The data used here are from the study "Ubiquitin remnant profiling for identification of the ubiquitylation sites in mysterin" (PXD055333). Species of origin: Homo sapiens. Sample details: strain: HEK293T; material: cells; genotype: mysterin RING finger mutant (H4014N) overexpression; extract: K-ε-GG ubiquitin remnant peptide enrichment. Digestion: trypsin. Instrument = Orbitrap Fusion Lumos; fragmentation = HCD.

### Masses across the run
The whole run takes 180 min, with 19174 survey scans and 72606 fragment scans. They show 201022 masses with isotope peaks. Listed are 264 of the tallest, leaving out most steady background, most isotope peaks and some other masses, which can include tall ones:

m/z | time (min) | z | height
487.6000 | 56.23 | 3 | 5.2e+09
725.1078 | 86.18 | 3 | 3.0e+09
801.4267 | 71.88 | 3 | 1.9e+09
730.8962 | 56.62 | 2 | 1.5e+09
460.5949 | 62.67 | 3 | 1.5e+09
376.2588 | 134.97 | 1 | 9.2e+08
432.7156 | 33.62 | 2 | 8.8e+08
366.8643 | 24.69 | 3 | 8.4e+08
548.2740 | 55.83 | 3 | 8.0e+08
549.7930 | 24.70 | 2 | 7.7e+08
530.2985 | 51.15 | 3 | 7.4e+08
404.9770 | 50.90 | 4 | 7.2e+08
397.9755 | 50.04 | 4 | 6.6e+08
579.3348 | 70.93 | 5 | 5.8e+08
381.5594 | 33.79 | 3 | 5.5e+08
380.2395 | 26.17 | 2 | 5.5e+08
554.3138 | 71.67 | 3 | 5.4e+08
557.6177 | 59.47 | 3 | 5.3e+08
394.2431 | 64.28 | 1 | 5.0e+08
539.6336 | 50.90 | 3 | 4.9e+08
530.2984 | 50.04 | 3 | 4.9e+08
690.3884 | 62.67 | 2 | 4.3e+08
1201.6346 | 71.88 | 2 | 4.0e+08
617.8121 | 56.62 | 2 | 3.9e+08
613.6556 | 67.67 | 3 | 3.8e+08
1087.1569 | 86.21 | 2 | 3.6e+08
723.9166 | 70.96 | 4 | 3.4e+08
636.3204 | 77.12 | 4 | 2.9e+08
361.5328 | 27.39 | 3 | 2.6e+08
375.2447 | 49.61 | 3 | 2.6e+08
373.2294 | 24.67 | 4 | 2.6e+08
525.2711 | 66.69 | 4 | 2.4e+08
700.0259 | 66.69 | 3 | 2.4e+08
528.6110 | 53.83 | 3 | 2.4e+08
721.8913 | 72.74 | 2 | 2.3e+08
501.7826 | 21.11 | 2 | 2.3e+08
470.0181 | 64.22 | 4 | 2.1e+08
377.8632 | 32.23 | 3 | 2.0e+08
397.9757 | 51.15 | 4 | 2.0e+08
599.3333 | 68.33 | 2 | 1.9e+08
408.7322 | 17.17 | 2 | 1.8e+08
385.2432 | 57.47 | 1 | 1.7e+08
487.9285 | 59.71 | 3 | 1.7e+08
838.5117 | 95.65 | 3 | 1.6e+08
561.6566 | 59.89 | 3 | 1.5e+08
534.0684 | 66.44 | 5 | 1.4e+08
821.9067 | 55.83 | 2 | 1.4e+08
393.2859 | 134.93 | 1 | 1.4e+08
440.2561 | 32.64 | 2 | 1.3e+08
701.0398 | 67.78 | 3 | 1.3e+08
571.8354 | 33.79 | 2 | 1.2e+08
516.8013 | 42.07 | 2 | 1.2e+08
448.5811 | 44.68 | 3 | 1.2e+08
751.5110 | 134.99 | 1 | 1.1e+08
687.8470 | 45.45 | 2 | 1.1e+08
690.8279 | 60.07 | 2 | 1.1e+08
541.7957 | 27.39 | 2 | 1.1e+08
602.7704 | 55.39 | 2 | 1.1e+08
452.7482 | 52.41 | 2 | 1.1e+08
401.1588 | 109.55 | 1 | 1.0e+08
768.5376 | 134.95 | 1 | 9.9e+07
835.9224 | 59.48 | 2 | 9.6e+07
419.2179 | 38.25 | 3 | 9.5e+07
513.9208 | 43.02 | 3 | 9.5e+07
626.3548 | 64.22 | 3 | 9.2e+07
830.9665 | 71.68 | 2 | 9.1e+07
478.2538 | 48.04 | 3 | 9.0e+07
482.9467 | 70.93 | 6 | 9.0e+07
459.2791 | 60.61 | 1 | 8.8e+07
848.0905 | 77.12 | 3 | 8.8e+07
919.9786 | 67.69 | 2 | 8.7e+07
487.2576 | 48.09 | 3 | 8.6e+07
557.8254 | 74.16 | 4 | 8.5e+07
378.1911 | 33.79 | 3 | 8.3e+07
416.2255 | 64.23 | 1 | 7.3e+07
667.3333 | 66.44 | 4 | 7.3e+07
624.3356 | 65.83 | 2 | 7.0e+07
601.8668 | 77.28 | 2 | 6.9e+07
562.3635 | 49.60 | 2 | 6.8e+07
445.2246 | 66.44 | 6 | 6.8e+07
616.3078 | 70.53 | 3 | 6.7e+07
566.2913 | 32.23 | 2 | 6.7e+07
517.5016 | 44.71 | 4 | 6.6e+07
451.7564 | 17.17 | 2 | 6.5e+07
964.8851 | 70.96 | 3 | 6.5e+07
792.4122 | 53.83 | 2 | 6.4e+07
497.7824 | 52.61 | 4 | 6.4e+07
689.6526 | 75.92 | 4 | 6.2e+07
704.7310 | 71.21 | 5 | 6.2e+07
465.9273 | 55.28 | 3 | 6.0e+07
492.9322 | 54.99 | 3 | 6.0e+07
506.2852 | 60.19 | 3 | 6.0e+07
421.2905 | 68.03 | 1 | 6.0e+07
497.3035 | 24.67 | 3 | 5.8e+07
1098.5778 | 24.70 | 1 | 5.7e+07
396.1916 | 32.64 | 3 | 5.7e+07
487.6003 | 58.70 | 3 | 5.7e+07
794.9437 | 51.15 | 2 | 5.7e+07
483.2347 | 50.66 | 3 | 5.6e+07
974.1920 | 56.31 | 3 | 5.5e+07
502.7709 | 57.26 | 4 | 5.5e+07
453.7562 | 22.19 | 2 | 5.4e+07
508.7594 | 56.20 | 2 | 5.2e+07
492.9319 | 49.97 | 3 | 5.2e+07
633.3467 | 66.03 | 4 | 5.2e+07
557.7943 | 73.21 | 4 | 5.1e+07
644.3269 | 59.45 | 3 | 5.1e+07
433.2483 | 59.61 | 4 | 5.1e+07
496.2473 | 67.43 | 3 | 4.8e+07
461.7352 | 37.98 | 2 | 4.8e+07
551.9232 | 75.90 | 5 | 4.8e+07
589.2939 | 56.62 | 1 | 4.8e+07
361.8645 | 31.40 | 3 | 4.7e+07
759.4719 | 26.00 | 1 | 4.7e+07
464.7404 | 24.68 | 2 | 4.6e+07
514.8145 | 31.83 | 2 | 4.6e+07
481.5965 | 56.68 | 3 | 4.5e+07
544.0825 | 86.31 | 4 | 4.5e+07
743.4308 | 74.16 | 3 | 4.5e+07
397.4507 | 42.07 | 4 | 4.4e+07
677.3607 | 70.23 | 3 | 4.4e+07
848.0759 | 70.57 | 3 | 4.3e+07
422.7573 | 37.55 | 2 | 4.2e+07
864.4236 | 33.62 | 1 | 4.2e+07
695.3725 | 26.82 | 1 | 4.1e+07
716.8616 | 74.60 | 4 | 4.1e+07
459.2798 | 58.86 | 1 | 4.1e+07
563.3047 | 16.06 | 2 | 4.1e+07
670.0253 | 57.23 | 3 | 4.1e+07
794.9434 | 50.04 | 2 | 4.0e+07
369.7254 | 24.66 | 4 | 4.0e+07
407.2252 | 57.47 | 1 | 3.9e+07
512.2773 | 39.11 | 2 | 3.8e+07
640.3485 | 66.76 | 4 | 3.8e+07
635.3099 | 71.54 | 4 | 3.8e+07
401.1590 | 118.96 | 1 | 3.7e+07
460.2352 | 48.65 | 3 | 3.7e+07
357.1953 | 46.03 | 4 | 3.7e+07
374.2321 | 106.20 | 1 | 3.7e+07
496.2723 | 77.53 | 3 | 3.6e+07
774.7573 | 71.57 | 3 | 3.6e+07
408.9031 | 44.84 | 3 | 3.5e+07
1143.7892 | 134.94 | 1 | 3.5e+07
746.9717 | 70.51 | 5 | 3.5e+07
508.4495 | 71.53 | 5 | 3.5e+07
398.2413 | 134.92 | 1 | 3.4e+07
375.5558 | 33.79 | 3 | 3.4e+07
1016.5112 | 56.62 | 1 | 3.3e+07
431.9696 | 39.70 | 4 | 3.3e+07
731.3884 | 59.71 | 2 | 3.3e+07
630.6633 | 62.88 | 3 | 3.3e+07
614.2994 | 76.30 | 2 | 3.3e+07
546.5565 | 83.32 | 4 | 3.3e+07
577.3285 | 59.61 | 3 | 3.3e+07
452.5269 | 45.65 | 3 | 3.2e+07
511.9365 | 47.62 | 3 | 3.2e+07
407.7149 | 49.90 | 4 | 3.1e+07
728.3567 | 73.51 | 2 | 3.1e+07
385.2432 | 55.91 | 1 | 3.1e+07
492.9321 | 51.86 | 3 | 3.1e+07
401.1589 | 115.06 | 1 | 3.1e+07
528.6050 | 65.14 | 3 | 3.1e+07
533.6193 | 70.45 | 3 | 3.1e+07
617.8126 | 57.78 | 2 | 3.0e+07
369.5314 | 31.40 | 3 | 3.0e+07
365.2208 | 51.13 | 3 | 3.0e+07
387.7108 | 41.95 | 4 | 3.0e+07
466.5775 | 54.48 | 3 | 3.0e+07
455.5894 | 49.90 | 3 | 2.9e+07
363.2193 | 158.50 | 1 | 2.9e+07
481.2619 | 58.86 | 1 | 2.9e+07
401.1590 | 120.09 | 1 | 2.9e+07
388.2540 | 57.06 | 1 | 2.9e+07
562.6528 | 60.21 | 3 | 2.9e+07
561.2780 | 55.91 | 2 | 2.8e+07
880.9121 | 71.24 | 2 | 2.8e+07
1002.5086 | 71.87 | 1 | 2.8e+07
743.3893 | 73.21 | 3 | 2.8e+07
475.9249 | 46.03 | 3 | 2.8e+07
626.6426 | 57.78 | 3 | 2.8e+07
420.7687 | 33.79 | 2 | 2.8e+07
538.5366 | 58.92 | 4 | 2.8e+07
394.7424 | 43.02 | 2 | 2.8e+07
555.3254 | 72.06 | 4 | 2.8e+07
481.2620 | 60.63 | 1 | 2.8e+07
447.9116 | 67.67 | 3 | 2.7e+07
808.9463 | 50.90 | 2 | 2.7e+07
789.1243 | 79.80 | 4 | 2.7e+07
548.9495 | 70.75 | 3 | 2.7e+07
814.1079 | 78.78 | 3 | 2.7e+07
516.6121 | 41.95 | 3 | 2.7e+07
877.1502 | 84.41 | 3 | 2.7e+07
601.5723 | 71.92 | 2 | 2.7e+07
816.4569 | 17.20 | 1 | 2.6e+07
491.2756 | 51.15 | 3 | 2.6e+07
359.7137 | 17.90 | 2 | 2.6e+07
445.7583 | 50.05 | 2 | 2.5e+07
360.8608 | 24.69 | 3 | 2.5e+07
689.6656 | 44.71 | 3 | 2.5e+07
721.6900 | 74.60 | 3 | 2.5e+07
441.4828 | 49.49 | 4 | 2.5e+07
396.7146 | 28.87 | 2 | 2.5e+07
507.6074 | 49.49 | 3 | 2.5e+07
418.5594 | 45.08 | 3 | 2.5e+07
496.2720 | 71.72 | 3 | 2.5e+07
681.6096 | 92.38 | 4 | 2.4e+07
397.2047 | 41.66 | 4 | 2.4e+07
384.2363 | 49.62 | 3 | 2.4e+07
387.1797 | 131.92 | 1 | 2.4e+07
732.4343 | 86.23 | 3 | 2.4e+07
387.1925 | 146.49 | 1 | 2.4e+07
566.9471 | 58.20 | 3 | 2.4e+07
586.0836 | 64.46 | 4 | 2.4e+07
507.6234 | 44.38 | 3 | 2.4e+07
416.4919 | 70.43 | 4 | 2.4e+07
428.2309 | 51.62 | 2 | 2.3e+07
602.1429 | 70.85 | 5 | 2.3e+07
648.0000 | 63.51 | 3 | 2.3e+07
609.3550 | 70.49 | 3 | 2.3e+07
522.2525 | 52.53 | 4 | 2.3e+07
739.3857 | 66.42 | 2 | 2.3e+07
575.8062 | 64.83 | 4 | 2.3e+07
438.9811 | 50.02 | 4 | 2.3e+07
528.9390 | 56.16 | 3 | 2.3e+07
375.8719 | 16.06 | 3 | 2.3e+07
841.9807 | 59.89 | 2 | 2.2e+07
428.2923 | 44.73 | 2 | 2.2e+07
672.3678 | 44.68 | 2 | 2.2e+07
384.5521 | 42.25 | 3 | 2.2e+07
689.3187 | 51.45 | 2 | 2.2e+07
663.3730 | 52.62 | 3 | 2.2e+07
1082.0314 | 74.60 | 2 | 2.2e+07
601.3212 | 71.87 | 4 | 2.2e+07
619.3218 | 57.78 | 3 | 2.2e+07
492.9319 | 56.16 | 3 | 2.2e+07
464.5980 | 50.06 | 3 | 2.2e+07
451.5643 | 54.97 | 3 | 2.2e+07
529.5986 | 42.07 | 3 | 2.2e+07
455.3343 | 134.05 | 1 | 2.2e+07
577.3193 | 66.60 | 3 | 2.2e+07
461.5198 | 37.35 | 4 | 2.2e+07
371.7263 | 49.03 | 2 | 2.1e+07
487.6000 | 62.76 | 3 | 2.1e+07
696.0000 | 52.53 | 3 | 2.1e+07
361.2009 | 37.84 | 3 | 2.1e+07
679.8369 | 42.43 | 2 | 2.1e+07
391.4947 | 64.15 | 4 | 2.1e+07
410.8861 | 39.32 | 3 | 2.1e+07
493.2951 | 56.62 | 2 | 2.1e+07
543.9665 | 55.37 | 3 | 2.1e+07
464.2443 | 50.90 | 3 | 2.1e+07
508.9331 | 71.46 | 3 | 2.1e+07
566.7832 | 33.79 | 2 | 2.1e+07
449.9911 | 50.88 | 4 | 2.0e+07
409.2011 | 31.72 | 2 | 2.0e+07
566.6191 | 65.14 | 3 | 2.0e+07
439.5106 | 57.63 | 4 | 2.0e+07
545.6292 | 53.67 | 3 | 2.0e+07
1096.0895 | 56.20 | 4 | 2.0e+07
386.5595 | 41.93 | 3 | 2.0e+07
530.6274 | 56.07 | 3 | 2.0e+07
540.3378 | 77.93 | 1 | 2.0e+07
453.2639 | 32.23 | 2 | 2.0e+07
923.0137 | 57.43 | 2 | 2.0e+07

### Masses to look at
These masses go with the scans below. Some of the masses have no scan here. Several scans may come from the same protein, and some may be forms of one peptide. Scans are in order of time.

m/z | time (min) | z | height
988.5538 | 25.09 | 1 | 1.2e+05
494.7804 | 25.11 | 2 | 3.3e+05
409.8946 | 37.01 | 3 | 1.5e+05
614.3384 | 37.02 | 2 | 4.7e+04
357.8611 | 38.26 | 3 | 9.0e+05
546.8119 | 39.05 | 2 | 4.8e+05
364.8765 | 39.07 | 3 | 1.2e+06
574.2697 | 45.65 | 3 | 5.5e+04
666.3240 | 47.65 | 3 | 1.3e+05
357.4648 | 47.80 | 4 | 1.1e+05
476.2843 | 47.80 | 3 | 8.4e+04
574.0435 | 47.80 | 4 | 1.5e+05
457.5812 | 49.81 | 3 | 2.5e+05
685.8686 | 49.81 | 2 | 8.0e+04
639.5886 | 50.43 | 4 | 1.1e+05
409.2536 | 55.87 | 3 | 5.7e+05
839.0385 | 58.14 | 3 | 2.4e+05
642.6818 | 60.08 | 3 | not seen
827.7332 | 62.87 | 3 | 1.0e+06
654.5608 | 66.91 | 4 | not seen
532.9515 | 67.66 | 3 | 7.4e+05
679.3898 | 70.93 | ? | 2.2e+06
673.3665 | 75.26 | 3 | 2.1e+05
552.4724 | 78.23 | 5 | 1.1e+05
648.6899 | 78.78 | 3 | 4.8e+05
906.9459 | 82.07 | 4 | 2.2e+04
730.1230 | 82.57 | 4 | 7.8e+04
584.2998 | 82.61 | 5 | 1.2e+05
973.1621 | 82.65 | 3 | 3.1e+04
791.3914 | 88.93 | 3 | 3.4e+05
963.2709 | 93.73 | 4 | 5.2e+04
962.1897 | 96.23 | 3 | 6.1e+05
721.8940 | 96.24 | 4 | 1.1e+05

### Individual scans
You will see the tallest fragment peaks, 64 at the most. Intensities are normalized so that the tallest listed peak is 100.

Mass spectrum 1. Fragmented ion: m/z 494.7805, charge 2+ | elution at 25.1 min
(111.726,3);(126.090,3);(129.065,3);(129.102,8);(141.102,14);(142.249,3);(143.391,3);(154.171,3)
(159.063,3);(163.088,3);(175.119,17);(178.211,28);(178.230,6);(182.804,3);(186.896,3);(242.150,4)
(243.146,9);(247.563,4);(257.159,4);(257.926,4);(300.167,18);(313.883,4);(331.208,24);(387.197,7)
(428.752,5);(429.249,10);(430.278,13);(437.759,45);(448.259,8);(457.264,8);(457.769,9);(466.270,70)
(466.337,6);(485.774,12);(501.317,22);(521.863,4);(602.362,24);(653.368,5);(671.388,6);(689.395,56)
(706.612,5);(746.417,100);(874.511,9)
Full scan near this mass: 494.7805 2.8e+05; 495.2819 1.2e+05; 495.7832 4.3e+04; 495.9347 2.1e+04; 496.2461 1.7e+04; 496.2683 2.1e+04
Peak annotations:
m/z 175.119: y1+
m/z 331.208: y3+
m/z 430.278: y4+
m/z 501.317: y5+
m/z 602.362: y6+
m/z 689.395: y7+
m/z 746.417: y8+
m/z 300.167: b2+
m/z 387.197: b3+
m/z 257.159: y2-NH3+
m/z 671.388: y7-H2O+
m/z 485.774: prec-H2O++
Matches:
* K[GG]GSTAVGVR (near certain)

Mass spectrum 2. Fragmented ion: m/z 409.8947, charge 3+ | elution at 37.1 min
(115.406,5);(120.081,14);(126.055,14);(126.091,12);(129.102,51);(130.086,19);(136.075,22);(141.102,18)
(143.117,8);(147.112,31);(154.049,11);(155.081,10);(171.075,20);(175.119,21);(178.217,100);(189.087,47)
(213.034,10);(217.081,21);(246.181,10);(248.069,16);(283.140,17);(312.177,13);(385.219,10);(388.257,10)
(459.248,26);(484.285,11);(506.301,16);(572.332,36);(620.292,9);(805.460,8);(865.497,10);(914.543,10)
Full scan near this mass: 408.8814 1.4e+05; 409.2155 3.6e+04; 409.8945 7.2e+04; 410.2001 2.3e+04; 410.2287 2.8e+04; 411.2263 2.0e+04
Peak annotations:
m/z 147.112: y1+
m/z 246.181: y2+
m/z 388.257: y4+
m/z 914.543: y8+
m/z 506.301: y9++
m/z 217.081: b2+
m/z 129.102: y1-H2O+
m/z 130.086: y1-NH3+
m/z 189.087: a2+
m/z 283.140: int PGQ
m/z 385.219: int K[GG]AA
m/z 484.285: int VK[GG]AA
Matches:
* SEPGQVK[GG]AAVK (near certain)

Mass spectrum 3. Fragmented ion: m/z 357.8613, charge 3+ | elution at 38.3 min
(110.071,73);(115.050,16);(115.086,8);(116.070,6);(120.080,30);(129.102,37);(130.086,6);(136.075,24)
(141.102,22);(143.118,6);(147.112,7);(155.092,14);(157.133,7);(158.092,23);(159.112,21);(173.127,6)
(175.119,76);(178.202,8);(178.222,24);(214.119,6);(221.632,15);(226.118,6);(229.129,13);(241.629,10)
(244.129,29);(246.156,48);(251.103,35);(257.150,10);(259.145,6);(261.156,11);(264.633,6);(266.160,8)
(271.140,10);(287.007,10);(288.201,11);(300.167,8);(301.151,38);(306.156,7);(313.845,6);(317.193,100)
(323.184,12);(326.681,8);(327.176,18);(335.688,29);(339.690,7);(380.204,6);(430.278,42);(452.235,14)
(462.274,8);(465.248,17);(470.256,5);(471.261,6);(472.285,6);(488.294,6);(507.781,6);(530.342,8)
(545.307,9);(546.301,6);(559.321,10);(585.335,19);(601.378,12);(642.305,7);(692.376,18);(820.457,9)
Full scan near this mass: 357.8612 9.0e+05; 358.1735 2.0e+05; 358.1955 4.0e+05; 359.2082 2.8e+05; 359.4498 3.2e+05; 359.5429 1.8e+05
Peak annotations:
m/z 175.119: y1+
m/z 246.156: y2+
m/z 317.193: y3+
m/z 430.278: y4+
m/z 545.307: y5+
m/z 692.376: y6+
m/z 380.204: b2+
m/z 642.305: b4+
m/z 158.092: y1-NH3+
m/z 229.129: y2-NH3+
m/z 300.167: y3-NH3+
m/z 110.071: Imm-H
m/z 120.080: Imm-F
Matches:
* HK[GG]FDLAAR (near certain)

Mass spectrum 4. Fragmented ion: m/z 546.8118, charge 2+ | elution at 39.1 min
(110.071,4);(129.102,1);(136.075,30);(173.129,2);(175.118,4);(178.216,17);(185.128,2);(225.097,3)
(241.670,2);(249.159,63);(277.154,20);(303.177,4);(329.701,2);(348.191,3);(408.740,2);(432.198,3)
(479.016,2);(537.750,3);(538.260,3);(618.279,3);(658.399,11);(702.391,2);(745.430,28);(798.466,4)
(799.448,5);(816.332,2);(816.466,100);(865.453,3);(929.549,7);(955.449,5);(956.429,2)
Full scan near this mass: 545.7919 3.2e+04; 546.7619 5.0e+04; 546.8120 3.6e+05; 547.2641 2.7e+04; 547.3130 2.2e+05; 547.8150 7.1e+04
Peak annotations:
m/z 175.118: y1+
m/z 303.177: y2+
m/z 658.399: y4+
m/z 329.701: y4++
m/z 745.430: y5+
m/z 816.466: y6+
m/z 408.740: y6++
m/z 929.549: y7+
m/z 277.154: b2+
m/z 348.191: b3+
m/z 249.159: a2+
m/z 185.128: int IA
m/z 136.075: Imm-Y
Matches:
* YIASLK[GG]QR (near certain)

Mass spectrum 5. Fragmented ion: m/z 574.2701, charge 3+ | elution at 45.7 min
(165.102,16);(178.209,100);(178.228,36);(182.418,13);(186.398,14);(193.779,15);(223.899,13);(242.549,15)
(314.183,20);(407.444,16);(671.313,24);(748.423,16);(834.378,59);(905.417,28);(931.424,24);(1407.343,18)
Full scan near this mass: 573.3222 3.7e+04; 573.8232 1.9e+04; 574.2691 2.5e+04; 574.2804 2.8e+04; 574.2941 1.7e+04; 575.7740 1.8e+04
Peak annotations: nothing assigned
Matches: no confident match

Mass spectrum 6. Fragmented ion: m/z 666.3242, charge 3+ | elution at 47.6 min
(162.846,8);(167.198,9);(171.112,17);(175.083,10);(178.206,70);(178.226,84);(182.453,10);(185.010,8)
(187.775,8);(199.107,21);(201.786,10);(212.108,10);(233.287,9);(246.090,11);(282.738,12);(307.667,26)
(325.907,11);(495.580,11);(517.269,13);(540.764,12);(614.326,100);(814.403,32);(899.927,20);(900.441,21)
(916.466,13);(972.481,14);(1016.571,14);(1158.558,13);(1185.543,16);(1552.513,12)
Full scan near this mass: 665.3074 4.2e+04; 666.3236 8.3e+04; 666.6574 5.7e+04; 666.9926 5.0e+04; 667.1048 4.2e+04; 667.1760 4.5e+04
Peak annotations:
m/z 517.269: y5+
m/z 614.326: y6+
m/z 307.667: y6++
m/z 814.403: y8+
m/z 972.481: y10+
m/z 1158.558: y12+
m/z 899.927: y17++
m/z 199.107: b2+
m/z 171.112: a2+
Matches:
* TPPDSVK[GG]DASAAEPAAAER (very likely)

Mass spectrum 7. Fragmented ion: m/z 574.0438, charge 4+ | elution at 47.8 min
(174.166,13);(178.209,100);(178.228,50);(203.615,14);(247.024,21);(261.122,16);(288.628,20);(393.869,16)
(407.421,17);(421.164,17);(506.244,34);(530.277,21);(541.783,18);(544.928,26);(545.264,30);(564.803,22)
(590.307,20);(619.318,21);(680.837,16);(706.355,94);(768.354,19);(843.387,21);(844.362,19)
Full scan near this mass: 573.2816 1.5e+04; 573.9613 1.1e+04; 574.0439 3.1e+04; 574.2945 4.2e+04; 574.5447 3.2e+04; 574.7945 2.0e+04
Peak annotations:
m/z 506.244: y4+
m/z 619.318: y5+
m/z 706.355: y6+
m/z 530.277: b5+
m/z 680.837: b11++
Matches:
* AHLHAQAK[GG]PYENISLC[Carbamidomethyl]QAK (very likely)

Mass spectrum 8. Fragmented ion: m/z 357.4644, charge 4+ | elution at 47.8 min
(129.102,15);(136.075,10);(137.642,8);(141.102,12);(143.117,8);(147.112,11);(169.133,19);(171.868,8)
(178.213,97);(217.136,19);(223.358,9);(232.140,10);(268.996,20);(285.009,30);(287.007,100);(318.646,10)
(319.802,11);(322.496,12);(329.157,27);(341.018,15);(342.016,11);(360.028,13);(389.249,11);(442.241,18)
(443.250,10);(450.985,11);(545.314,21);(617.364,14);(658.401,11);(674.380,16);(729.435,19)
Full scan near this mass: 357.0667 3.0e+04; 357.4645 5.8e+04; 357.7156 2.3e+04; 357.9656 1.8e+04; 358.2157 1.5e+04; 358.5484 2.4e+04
Peak annotations:
m/z 147.112: y1+
m/z 389.249: y2+
m/z 617.364: y4+
m/z 674.380: y5+
m/z 329.157: b3+
m/z 442.241: b4+
m/z 129.102: y1-H2O+
Matches:
* GRDIVVLGVEK[GG]K (very likely)

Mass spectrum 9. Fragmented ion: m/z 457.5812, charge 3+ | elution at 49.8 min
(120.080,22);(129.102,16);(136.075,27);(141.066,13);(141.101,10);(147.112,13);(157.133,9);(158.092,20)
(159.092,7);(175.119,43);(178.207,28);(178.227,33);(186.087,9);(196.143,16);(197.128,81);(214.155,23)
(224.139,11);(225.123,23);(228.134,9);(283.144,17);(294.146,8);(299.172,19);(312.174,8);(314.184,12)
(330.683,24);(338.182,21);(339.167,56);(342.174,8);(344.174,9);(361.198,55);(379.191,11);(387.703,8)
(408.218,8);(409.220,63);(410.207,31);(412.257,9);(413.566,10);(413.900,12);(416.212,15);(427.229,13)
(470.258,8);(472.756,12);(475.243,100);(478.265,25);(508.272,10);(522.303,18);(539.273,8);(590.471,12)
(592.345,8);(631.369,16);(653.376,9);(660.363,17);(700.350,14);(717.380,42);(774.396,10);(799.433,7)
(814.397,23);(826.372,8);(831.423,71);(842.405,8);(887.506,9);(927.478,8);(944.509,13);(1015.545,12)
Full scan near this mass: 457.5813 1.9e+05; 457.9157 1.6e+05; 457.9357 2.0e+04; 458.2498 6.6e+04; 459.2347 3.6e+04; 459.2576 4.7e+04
Peak annotations:
m/z 175.119: y1+
m/z 361.198: y2+
m/z 475.243: y3+
m/z 717.380: y4+
m/z 831.423: y5+
m/z 416.212: y5++
m/z 944.509: y6+
m/z 472.756: y6++
m/z 1015.545: y7+
m/z 508.272: y7++
m/z 427.229: b4+
m/z 158.092: y1-NH3+
m/z 344.174: y2-NH3+
m/z 700.350: y4-NH3+
m/z 814.397: y5-NH3+
m/z 927.478: y6-NH3+
m/z 224.139: b2-H2O+
m/z 225.123: b2-NH3+
m/z 338.182: b3-H2O+
m/z 339.167: b3-NH3+
m/z 409.220: b4-H2O+
m/z 410.207: b4-NH3+
m/z 522.303: b5-H2O+
m/z 214.155: a2+
m/z 186.087: int NA
m/z 228.134: int LN
m/z 299.172: int LNA
m/z 412.257: int LNAL
m/z 159.092: Imm-W
Matches:
* QLNALNK[GG]NWR (near certain)

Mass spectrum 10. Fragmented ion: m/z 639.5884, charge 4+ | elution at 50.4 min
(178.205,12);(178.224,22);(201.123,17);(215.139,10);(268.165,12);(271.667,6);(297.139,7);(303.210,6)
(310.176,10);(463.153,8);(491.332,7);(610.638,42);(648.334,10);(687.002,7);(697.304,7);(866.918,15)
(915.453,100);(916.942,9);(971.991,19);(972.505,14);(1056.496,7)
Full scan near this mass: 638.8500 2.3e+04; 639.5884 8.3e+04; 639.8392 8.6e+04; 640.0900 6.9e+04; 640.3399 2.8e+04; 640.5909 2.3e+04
Peak annotations: nothing assigned
Matches: unassigned

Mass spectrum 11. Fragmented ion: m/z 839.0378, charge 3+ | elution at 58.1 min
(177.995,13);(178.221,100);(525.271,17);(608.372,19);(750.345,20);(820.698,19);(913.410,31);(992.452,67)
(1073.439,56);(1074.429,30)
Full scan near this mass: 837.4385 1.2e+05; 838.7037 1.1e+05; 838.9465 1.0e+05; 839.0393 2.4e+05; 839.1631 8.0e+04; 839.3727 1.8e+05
Peak annotations:
m/z 750.345: y6+
m/z 913.410: y7+
m/z 1073.439: y8+
m/z 992.452: y16++
Matches:
* GDNPFPK[GG]NADGTIC[Carbamidomethyl]YDSTHYK via the M+1 peak (toss-up)

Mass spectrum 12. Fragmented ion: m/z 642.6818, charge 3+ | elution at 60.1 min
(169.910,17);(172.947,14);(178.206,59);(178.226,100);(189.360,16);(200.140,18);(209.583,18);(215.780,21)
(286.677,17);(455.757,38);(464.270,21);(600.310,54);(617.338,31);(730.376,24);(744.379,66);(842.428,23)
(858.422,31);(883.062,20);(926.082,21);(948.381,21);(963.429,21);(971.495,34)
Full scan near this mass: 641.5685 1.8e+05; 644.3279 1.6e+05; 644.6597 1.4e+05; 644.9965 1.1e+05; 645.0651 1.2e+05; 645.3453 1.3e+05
Peak annotations:
m/z 744.379: y6+
m/z 858.422: y7+
m/z 971.495: y8+
m/z 600.310: b5+
Matches:
* RDQSLK[GG]ILNPEEIEK (very likely)

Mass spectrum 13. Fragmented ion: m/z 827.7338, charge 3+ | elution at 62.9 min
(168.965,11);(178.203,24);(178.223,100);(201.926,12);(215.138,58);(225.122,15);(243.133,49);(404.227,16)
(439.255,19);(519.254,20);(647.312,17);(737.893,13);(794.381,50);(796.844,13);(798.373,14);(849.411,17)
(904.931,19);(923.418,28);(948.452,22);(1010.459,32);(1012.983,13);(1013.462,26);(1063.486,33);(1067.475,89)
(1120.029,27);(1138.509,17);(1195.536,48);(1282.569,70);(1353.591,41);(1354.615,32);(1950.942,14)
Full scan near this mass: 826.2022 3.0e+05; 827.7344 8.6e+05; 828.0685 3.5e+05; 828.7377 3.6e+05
Peak annotations:
m/z 404.227: y3+
m/z 519.254: y4+
m/z 647.312: y5+
m/z 794.381: y6+
m/z 923.418: y7+
m/z 1010.459: y8+
m/z 1067.475: y9+
m/z 1138.509: y10+
m/z 1195.536: y11+
m/z 1282.569: y12+
m/z 1353.591: y13+
m/z 798.373: y14++
m/z 948.452: y17++
m/z 1012.983: y18++
m/z 1063.486: y19++
m/z 1120.029: y20++
m/z 243.133: b2+
m/z 225.122: b2-H2O+
m/z 439.255: b4-H2O+
m/z 215.138: a2+
Matches:
* ELITEAQTK[GG]ASGAGSEFQDQTR (near certain)

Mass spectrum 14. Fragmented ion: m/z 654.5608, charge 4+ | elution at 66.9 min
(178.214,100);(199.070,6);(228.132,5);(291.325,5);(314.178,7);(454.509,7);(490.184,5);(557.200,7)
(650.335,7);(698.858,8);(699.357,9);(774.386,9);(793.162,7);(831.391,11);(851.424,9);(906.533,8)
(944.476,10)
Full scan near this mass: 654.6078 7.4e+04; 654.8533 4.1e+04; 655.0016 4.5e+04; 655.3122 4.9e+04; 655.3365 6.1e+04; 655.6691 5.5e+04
Peak annotations:
m/z 831.391: y7+
m/z 944.476: y8+
m/z 650.335: y13++
m/z 698.858: y14++
m/z 557.200: b5-H2O+
m/z 228.132: int AGV
m/z 699.357: y14++ isotope
Matches:
* EDSGWELK[GG]C[Carbamidomethyl]PGAAGVLGPHTEYK (toss-up)

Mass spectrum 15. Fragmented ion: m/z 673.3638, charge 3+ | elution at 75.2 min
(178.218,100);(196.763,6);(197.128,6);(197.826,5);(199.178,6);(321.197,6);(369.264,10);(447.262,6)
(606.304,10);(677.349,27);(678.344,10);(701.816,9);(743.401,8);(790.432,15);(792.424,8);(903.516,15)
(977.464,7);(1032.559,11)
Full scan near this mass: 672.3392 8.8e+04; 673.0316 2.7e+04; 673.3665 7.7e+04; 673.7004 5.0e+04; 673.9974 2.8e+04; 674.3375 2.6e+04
Peak annotations:
m/z 447.262: y4+
m/z 677.349: y6+
m/z 790.432: y7+
m/z 903.516: y8+
m/z 1032.559: y9+
m/z 743.401: b7+
Matches:
* KDDALSLK[GG]ELITEAQTK via the M+1 peak (likely)
* K[GG]DDALSLKELITEAQTK via the M+1 peak (long shot)

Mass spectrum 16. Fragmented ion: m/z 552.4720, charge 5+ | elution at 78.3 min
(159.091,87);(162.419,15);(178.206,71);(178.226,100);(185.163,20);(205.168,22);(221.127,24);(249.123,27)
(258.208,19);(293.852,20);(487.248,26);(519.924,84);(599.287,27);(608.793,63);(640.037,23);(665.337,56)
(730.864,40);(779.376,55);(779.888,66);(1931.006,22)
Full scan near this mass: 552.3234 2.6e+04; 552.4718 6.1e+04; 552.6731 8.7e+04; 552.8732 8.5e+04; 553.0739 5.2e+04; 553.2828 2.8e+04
Peak annotations:
m/z 608.793: y10++
m/z 665.337: y11++
m/z 730.864: y12++
m/z 779.376: y13++
m/z 519.924: y13+++
m/z 159.091: Imm-W
Matches:
* WWIVGSAWSGAPMIDNSHHTHLQK (toss-up)

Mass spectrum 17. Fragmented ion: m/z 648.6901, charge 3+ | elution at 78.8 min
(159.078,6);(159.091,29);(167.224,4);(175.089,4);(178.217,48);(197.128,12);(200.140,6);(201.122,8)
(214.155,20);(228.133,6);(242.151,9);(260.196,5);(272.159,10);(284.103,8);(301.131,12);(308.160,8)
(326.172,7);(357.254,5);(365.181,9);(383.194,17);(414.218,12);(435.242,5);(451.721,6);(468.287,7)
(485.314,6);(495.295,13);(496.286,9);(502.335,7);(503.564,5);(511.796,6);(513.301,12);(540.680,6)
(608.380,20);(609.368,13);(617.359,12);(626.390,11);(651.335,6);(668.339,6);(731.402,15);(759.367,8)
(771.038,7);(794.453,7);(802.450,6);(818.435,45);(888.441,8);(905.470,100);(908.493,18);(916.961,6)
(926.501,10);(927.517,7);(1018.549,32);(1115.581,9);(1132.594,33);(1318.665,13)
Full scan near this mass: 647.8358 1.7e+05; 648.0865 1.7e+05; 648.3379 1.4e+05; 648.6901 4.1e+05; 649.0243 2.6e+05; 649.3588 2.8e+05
Peak annotations:
m/z 260.196: y2+
m/z 502.335: y3+
m/z 617.359: y4+
m/z 731.402: y5+
m/z 818.435: y6+
m/z 905.470: y7+
m/z 1018.549: y8+
m/z 1132.594: y9+
m/z 1318.665: y10+
m/z 908.493: y15++
m/z 242.151: b2+
m/z 513.301: b5+
m/z 626.390: b6+
m/z 926.501: b8+
m/z 485.314: y3-NH3+
m/z 888.441: y7-NH3+
m/z 1115.581: y9-NH3+
m/z 651.335: y10-NH3++
m/z 326.172: b3-NH3+
m/z 383.194: b4-NH3+
m/z 495.295: b5-H2O+
m/z 608.380: b6-H2O+
m/z 609.368: b6-NH3+
m/z 794.453: b7-H2O+
m/z 214.155: a2+
m/z 200.140: int NL-CO
m/z 201.122: int LS
m/z 228.133: int NL
m/z 272.159: int ITG
m/z 301.131: int WN
m/z 159.091: Imm-W
Matches:
* QITGLLWNLSSNDK[GG]LK (near certain)

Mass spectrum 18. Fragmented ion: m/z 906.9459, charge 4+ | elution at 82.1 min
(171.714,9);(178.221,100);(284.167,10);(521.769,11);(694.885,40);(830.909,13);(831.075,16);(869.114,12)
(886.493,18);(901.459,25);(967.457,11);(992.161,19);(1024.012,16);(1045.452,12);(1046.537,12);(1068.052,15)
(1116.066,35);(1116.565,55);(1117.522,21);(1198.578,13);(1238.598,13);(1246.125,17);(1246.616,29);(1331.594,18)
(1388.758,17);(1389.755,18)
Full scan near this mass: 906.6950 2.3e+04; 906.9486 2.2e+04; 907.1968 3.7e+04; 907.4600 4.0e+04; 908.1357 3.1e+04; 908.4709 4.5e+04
Peak annotations:
m/z 284.167: y2+
m/z 901.459: y13++
m/z 1116.066: y17++
m/z 1246.125: y19++
m/z 831.075: y19+++
m/z 1116.565: y17++ isotope
m/z 1246.616: y19++ isotope
Matches:
* TSLEGYPAGGSLPYSIQTAEK[GG]QNWLHSYFHK via the M+1 peak (long shot)
* TSLEGYPAGGSLPYSIQTAEKQNWLHSYFHK[GG] via the M+1 peak (long shot)

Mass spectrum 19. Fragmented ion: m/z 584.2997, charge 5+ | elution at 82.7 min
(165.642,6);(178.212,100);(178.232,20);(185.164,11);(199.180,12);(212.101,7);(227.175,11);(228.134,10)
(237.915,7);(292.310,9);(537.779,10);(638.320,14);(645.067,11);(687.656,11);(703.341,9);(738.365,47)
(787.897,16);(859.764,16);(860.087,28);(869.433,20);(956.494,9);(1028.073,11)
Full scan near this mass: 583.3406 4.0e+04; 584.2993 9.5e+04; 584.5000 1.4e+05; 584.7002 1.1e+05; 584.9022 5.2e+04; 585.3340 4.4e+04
Peak annotations:
m/z 638.320: y10++
m/z 738.365: y12++
m/z 787.897: y13++
m/z 869.433: y14++
m/z 859.764: y20+++
m/z 227.175: b2+
m/z 199.180: a2+
Matches:
* ILNPEEIEK[GG]YVAEIEKEKEENEK (very likely)

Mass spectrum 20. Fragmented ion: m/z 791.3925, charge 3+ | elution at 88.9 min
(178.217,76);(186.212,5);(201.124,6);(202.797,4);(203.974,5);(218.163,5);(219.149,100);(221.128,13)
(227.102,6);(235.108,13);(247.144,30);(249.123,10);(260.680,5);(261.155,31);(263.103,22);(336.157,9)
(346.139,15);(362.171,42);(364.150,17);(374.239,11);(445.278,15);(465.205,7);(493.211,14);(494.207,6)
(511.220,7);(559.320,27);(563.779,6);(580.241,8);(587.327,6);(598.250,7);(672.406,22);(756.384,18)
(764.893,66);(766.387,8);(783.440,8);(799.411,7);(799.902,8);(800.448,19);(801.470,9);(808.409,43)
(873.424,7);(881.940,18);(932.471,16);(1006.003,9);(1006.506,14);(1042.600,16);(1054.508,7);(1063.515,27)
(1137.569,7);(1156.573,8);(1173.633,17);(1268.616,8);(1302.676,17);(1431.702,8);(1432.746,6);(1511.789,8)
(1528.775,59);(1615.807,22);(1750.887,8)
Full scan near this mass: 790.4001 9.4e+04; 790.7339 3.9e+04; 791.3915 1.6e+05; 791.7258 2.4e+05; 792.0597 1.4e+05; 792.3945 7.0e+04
Peak annotations:
m/z 261.155: y2+
m/z 374.239: y3+
m/z 445.278: y4+
m/z 559.320: y5+
m/z 672.406: y6+
m/z 1042.600: y8+
m/z 1173.633: y9+
m/z 587.327: y9++
m/z 1302.676: y10+
m/z 1528.775: y12+
m/z 764.893: y12++
m/z 1615.807: y13+
m/z 808.409: y13++
m/z 881.940: y14++
m/z 932.471: y15++
m/z 1006.003: y16++
m/z 1063.515: y17++
m/z 247.144: b2+
m/z 362.171: b3+
m/z 783.440: y7-NH3+
m/z 756.384: y12-NH3++
m/z 799.411: y13-H2O++
m/z 799.902: y13-NH3++
m/z 873.424: y14-NH3++
m/z 1054.508: y17-H2O++
m/z 219.149: a2+
m/z 221.128: int FT-CO
m/z 227.102: int PE
m/z 235.108: int FS
m/z 249.123: int FT
m/z 263.103: int FD
m/z 336.157: int TFS
m/z 346.139: int DFT-H2O
m/z 364.150: int DFT
m/z 511.220: int FDFT
m/z 1006.506: y16++ isotope
Matches:
* VFDFTFSPEEMK[GG]QLNALNK (near certain)

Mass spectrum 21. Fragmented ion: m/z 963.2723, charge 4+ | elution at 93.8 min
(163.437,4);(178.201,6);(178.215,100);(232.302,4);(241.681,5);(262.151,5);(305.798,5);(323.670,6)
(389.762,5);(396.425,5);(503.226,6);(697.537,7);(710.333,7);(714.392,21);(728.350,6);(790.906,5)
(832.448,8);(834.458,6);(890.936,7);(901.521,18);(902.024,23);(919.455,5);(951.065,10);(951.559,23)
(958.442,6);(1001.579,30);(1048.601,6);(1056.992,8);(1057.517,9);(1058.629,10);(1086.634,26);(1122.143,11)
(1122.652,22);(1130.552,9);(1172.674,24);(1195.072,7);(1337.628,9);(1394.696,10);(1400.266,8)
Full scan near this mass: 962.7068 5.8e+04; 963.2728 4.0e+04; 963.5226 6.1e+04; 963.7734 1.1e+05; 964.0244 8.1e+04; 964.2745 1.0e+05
Peak annotations:
m/z 714.392: y6+
m/z 901.521: y16++
m/z 951.065: y17++
m/z 1001.579: y18++
m/z 1086.634: y20++
m/z 1122.143: y21++
m/z 1172.674: y22++
m/z 503.226: b5+
m/z 902.024: y16++ isotope
m/z 1122.652: y21++ isotope
Matches:
* SMGNLLEK[GG]ENYLTAGLTVGQVRPLVPLQPVTQNR (toss-up)

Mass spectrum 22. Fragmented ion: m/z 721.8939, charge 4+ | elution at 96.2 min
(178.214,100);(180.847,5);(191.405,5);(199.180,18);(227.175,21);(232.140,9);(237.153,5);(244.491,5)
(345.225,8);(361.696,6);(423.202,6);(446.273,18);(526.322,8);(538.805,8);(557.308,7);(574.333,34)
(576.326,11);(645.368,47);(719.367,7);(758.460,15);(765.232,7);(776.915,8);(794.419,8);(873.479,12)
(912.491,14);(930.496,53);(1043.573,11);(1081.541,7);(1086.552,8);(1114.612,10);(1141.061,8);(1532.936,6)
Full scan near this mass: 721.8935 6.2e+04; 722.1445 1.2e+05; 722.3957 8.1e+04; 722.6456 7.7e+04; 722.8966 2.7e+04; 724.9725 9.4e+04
Peak annotations:
m/z 232.140: y2+
m/z 345.225: y3+
m/z 446.273: y4+
m/z 574.333: y5+
m/z 645.368: y6+
m/z 758.460: y7+
m/z 873.479: y8+
m/z 930.496: y9+
m/z 1043.573: y10+
m/z 1114.612: y11+
m/z 227.175: b2+
m/z 526.322: b5+
m/z 557.308: y5-NH3+
m/z 912.491: y9-H2O+
m/z 199.180: a2+
Matches:
* ILLGEGPTNQK[GG]GYTLAALGDLAQTLGR (very likely)

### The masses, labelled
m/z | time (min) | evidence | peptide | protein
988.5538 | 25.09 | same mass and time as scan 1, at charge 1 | K[GG]GSTAVGVR | PSMA7
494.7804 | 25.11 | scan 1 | K[GG]GSTAVGVR | PSMA7
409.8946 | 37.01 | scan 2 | SEPGQVK[GG]AAVK | AKR1A1
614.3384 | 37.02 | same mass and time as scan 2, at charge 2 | SEPGQVK[GG]AAVK | AKR1A1
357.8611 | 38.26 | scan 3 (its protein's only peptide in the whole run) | HK[GG]FDLAAR | HERC1 (rests on one peptide)
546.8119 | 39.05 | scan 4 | YIASLK[GG]QR | PSMA7
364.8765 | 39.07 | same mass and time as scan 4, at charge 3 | YIASLK[GG]QR | PSMA7
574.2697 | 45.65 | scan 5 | unlabelled | -
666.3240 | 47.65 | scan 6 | TPPDSVK[GG]DASAAEPAAAER | ZNHIT2
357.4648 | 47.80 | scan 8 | GRDIVVLGVEK[GG]K | PSMA7
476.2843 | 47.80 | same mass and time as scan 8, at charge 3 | GRDIVVLGVEK[GG]K | PSMA7
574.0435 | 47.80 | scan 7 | AHLHAQAK[GG]PYENISLC[Carbamidomethyl]QAK | TDP1
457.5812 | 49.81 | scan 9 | QLNALNK[GG]NWR | AKR1A1
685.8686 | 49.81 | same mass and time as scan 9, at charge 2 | QLNALNK[GG]NWR | AKR1A1
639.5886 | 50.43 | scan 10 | unlabelled | -
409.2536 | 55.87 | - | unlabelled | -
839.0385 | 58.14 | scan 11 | GDNPFPK[GG]NADGTIC[Carbamidomethyl]YDSTHYK via the M+1 peak (uncertain) | AKR1A1, if the peptide is right
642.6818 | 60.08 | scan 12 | RDQSLK[GG]ILNPEEIEK | PSMA7
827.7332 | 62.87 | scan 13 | ELITEAQTK[GG]ASGAGSEFQDQTR | NOM1
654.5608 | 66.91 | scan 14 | EDSGWELK[GG]C[Carbamidomethyl]PGAAGVLGPHTEYK (uncertain) | THTPA, if the peptide is right
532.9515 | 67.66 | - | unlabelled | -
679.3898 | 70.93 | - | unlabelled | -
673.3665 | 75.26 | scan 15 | KDDALSLK[GG]ELITEAQTK via the M+1 peak (site uncertain) | NOM1
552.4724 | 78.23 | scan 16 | WWIVGSAWSGAPMIDNSHHTHLQK (uncertain) | NOM1, if the peptide is right
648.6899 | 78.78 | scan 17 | QITGLLWNLSSNDK[GG]LK | PKP2
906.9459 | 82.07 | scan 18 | TSLEGYPAGGSLPYSIQTAEK[GG]QNWLHSYFHK via the M+1 peak (only a guess) | TDP1, if the peptide is right
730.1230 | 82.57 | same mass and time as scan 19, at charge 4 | ILNPEEIEK[GG]YVAEIEKEKEENEK | PSMA7
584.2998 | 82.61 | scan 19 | ILNPEEIEK[GG]YVAEIEKEKEENEK | PSMA7
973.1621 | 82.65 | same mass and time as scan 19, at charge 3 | ILNPEEIEK[GG]YVAEIEKEKEENEK | PSMA7
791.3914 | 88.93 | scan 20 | VFDFTFSPEEMK[GG]QLNALNK | AKR1A1
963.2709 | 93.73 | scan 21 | SMGNLLEK[GG]ENYLTAGLTVGQVRPLVPLQPVTQNR (uncertain) | PKP2 (or a close relative), if the peptide is right
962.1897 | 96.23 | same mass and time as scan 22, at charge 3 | ILLGEGPTNQK[GG]GYTLAALGDLAQTLGR | ZNHIT2
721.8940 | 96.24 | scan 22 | ILLGEGPTNQK[GG]GYTLAALGDLAQTLGR | ZNHIT2

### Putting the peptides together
- Scans 1, 4, 8, 12 and 19: 5 peptides of Proteasome subunit alpha type-7 (PSMA7, O14818). These scans cover residues 28-48, 110-117 and 213-241 of its 248 residues.
- Scans 2, 9 and 20: 3 peptides of Aldo-keto reductase family 1 member A1 (AKR1A1, P14550). These scans cover residues 24-34 and 276-297 of its 325 residues. Scan 11 may belong here too.
- Scans 6 and 22: 2 peptides of Zinc finger HIT domain-containing protein 2 (ZNHIT2, Q9UHR6). These scans cover residues 161-179 and 293-319 of its 403 residues.
- Scans 13 and 15: 2 peptides of Nucleolar MIF4G domain-containing protein 1 (NOM1, Q5C9Z4). These scans cover residues 515-544 of its 860 residues. Scan 16 may belong here too.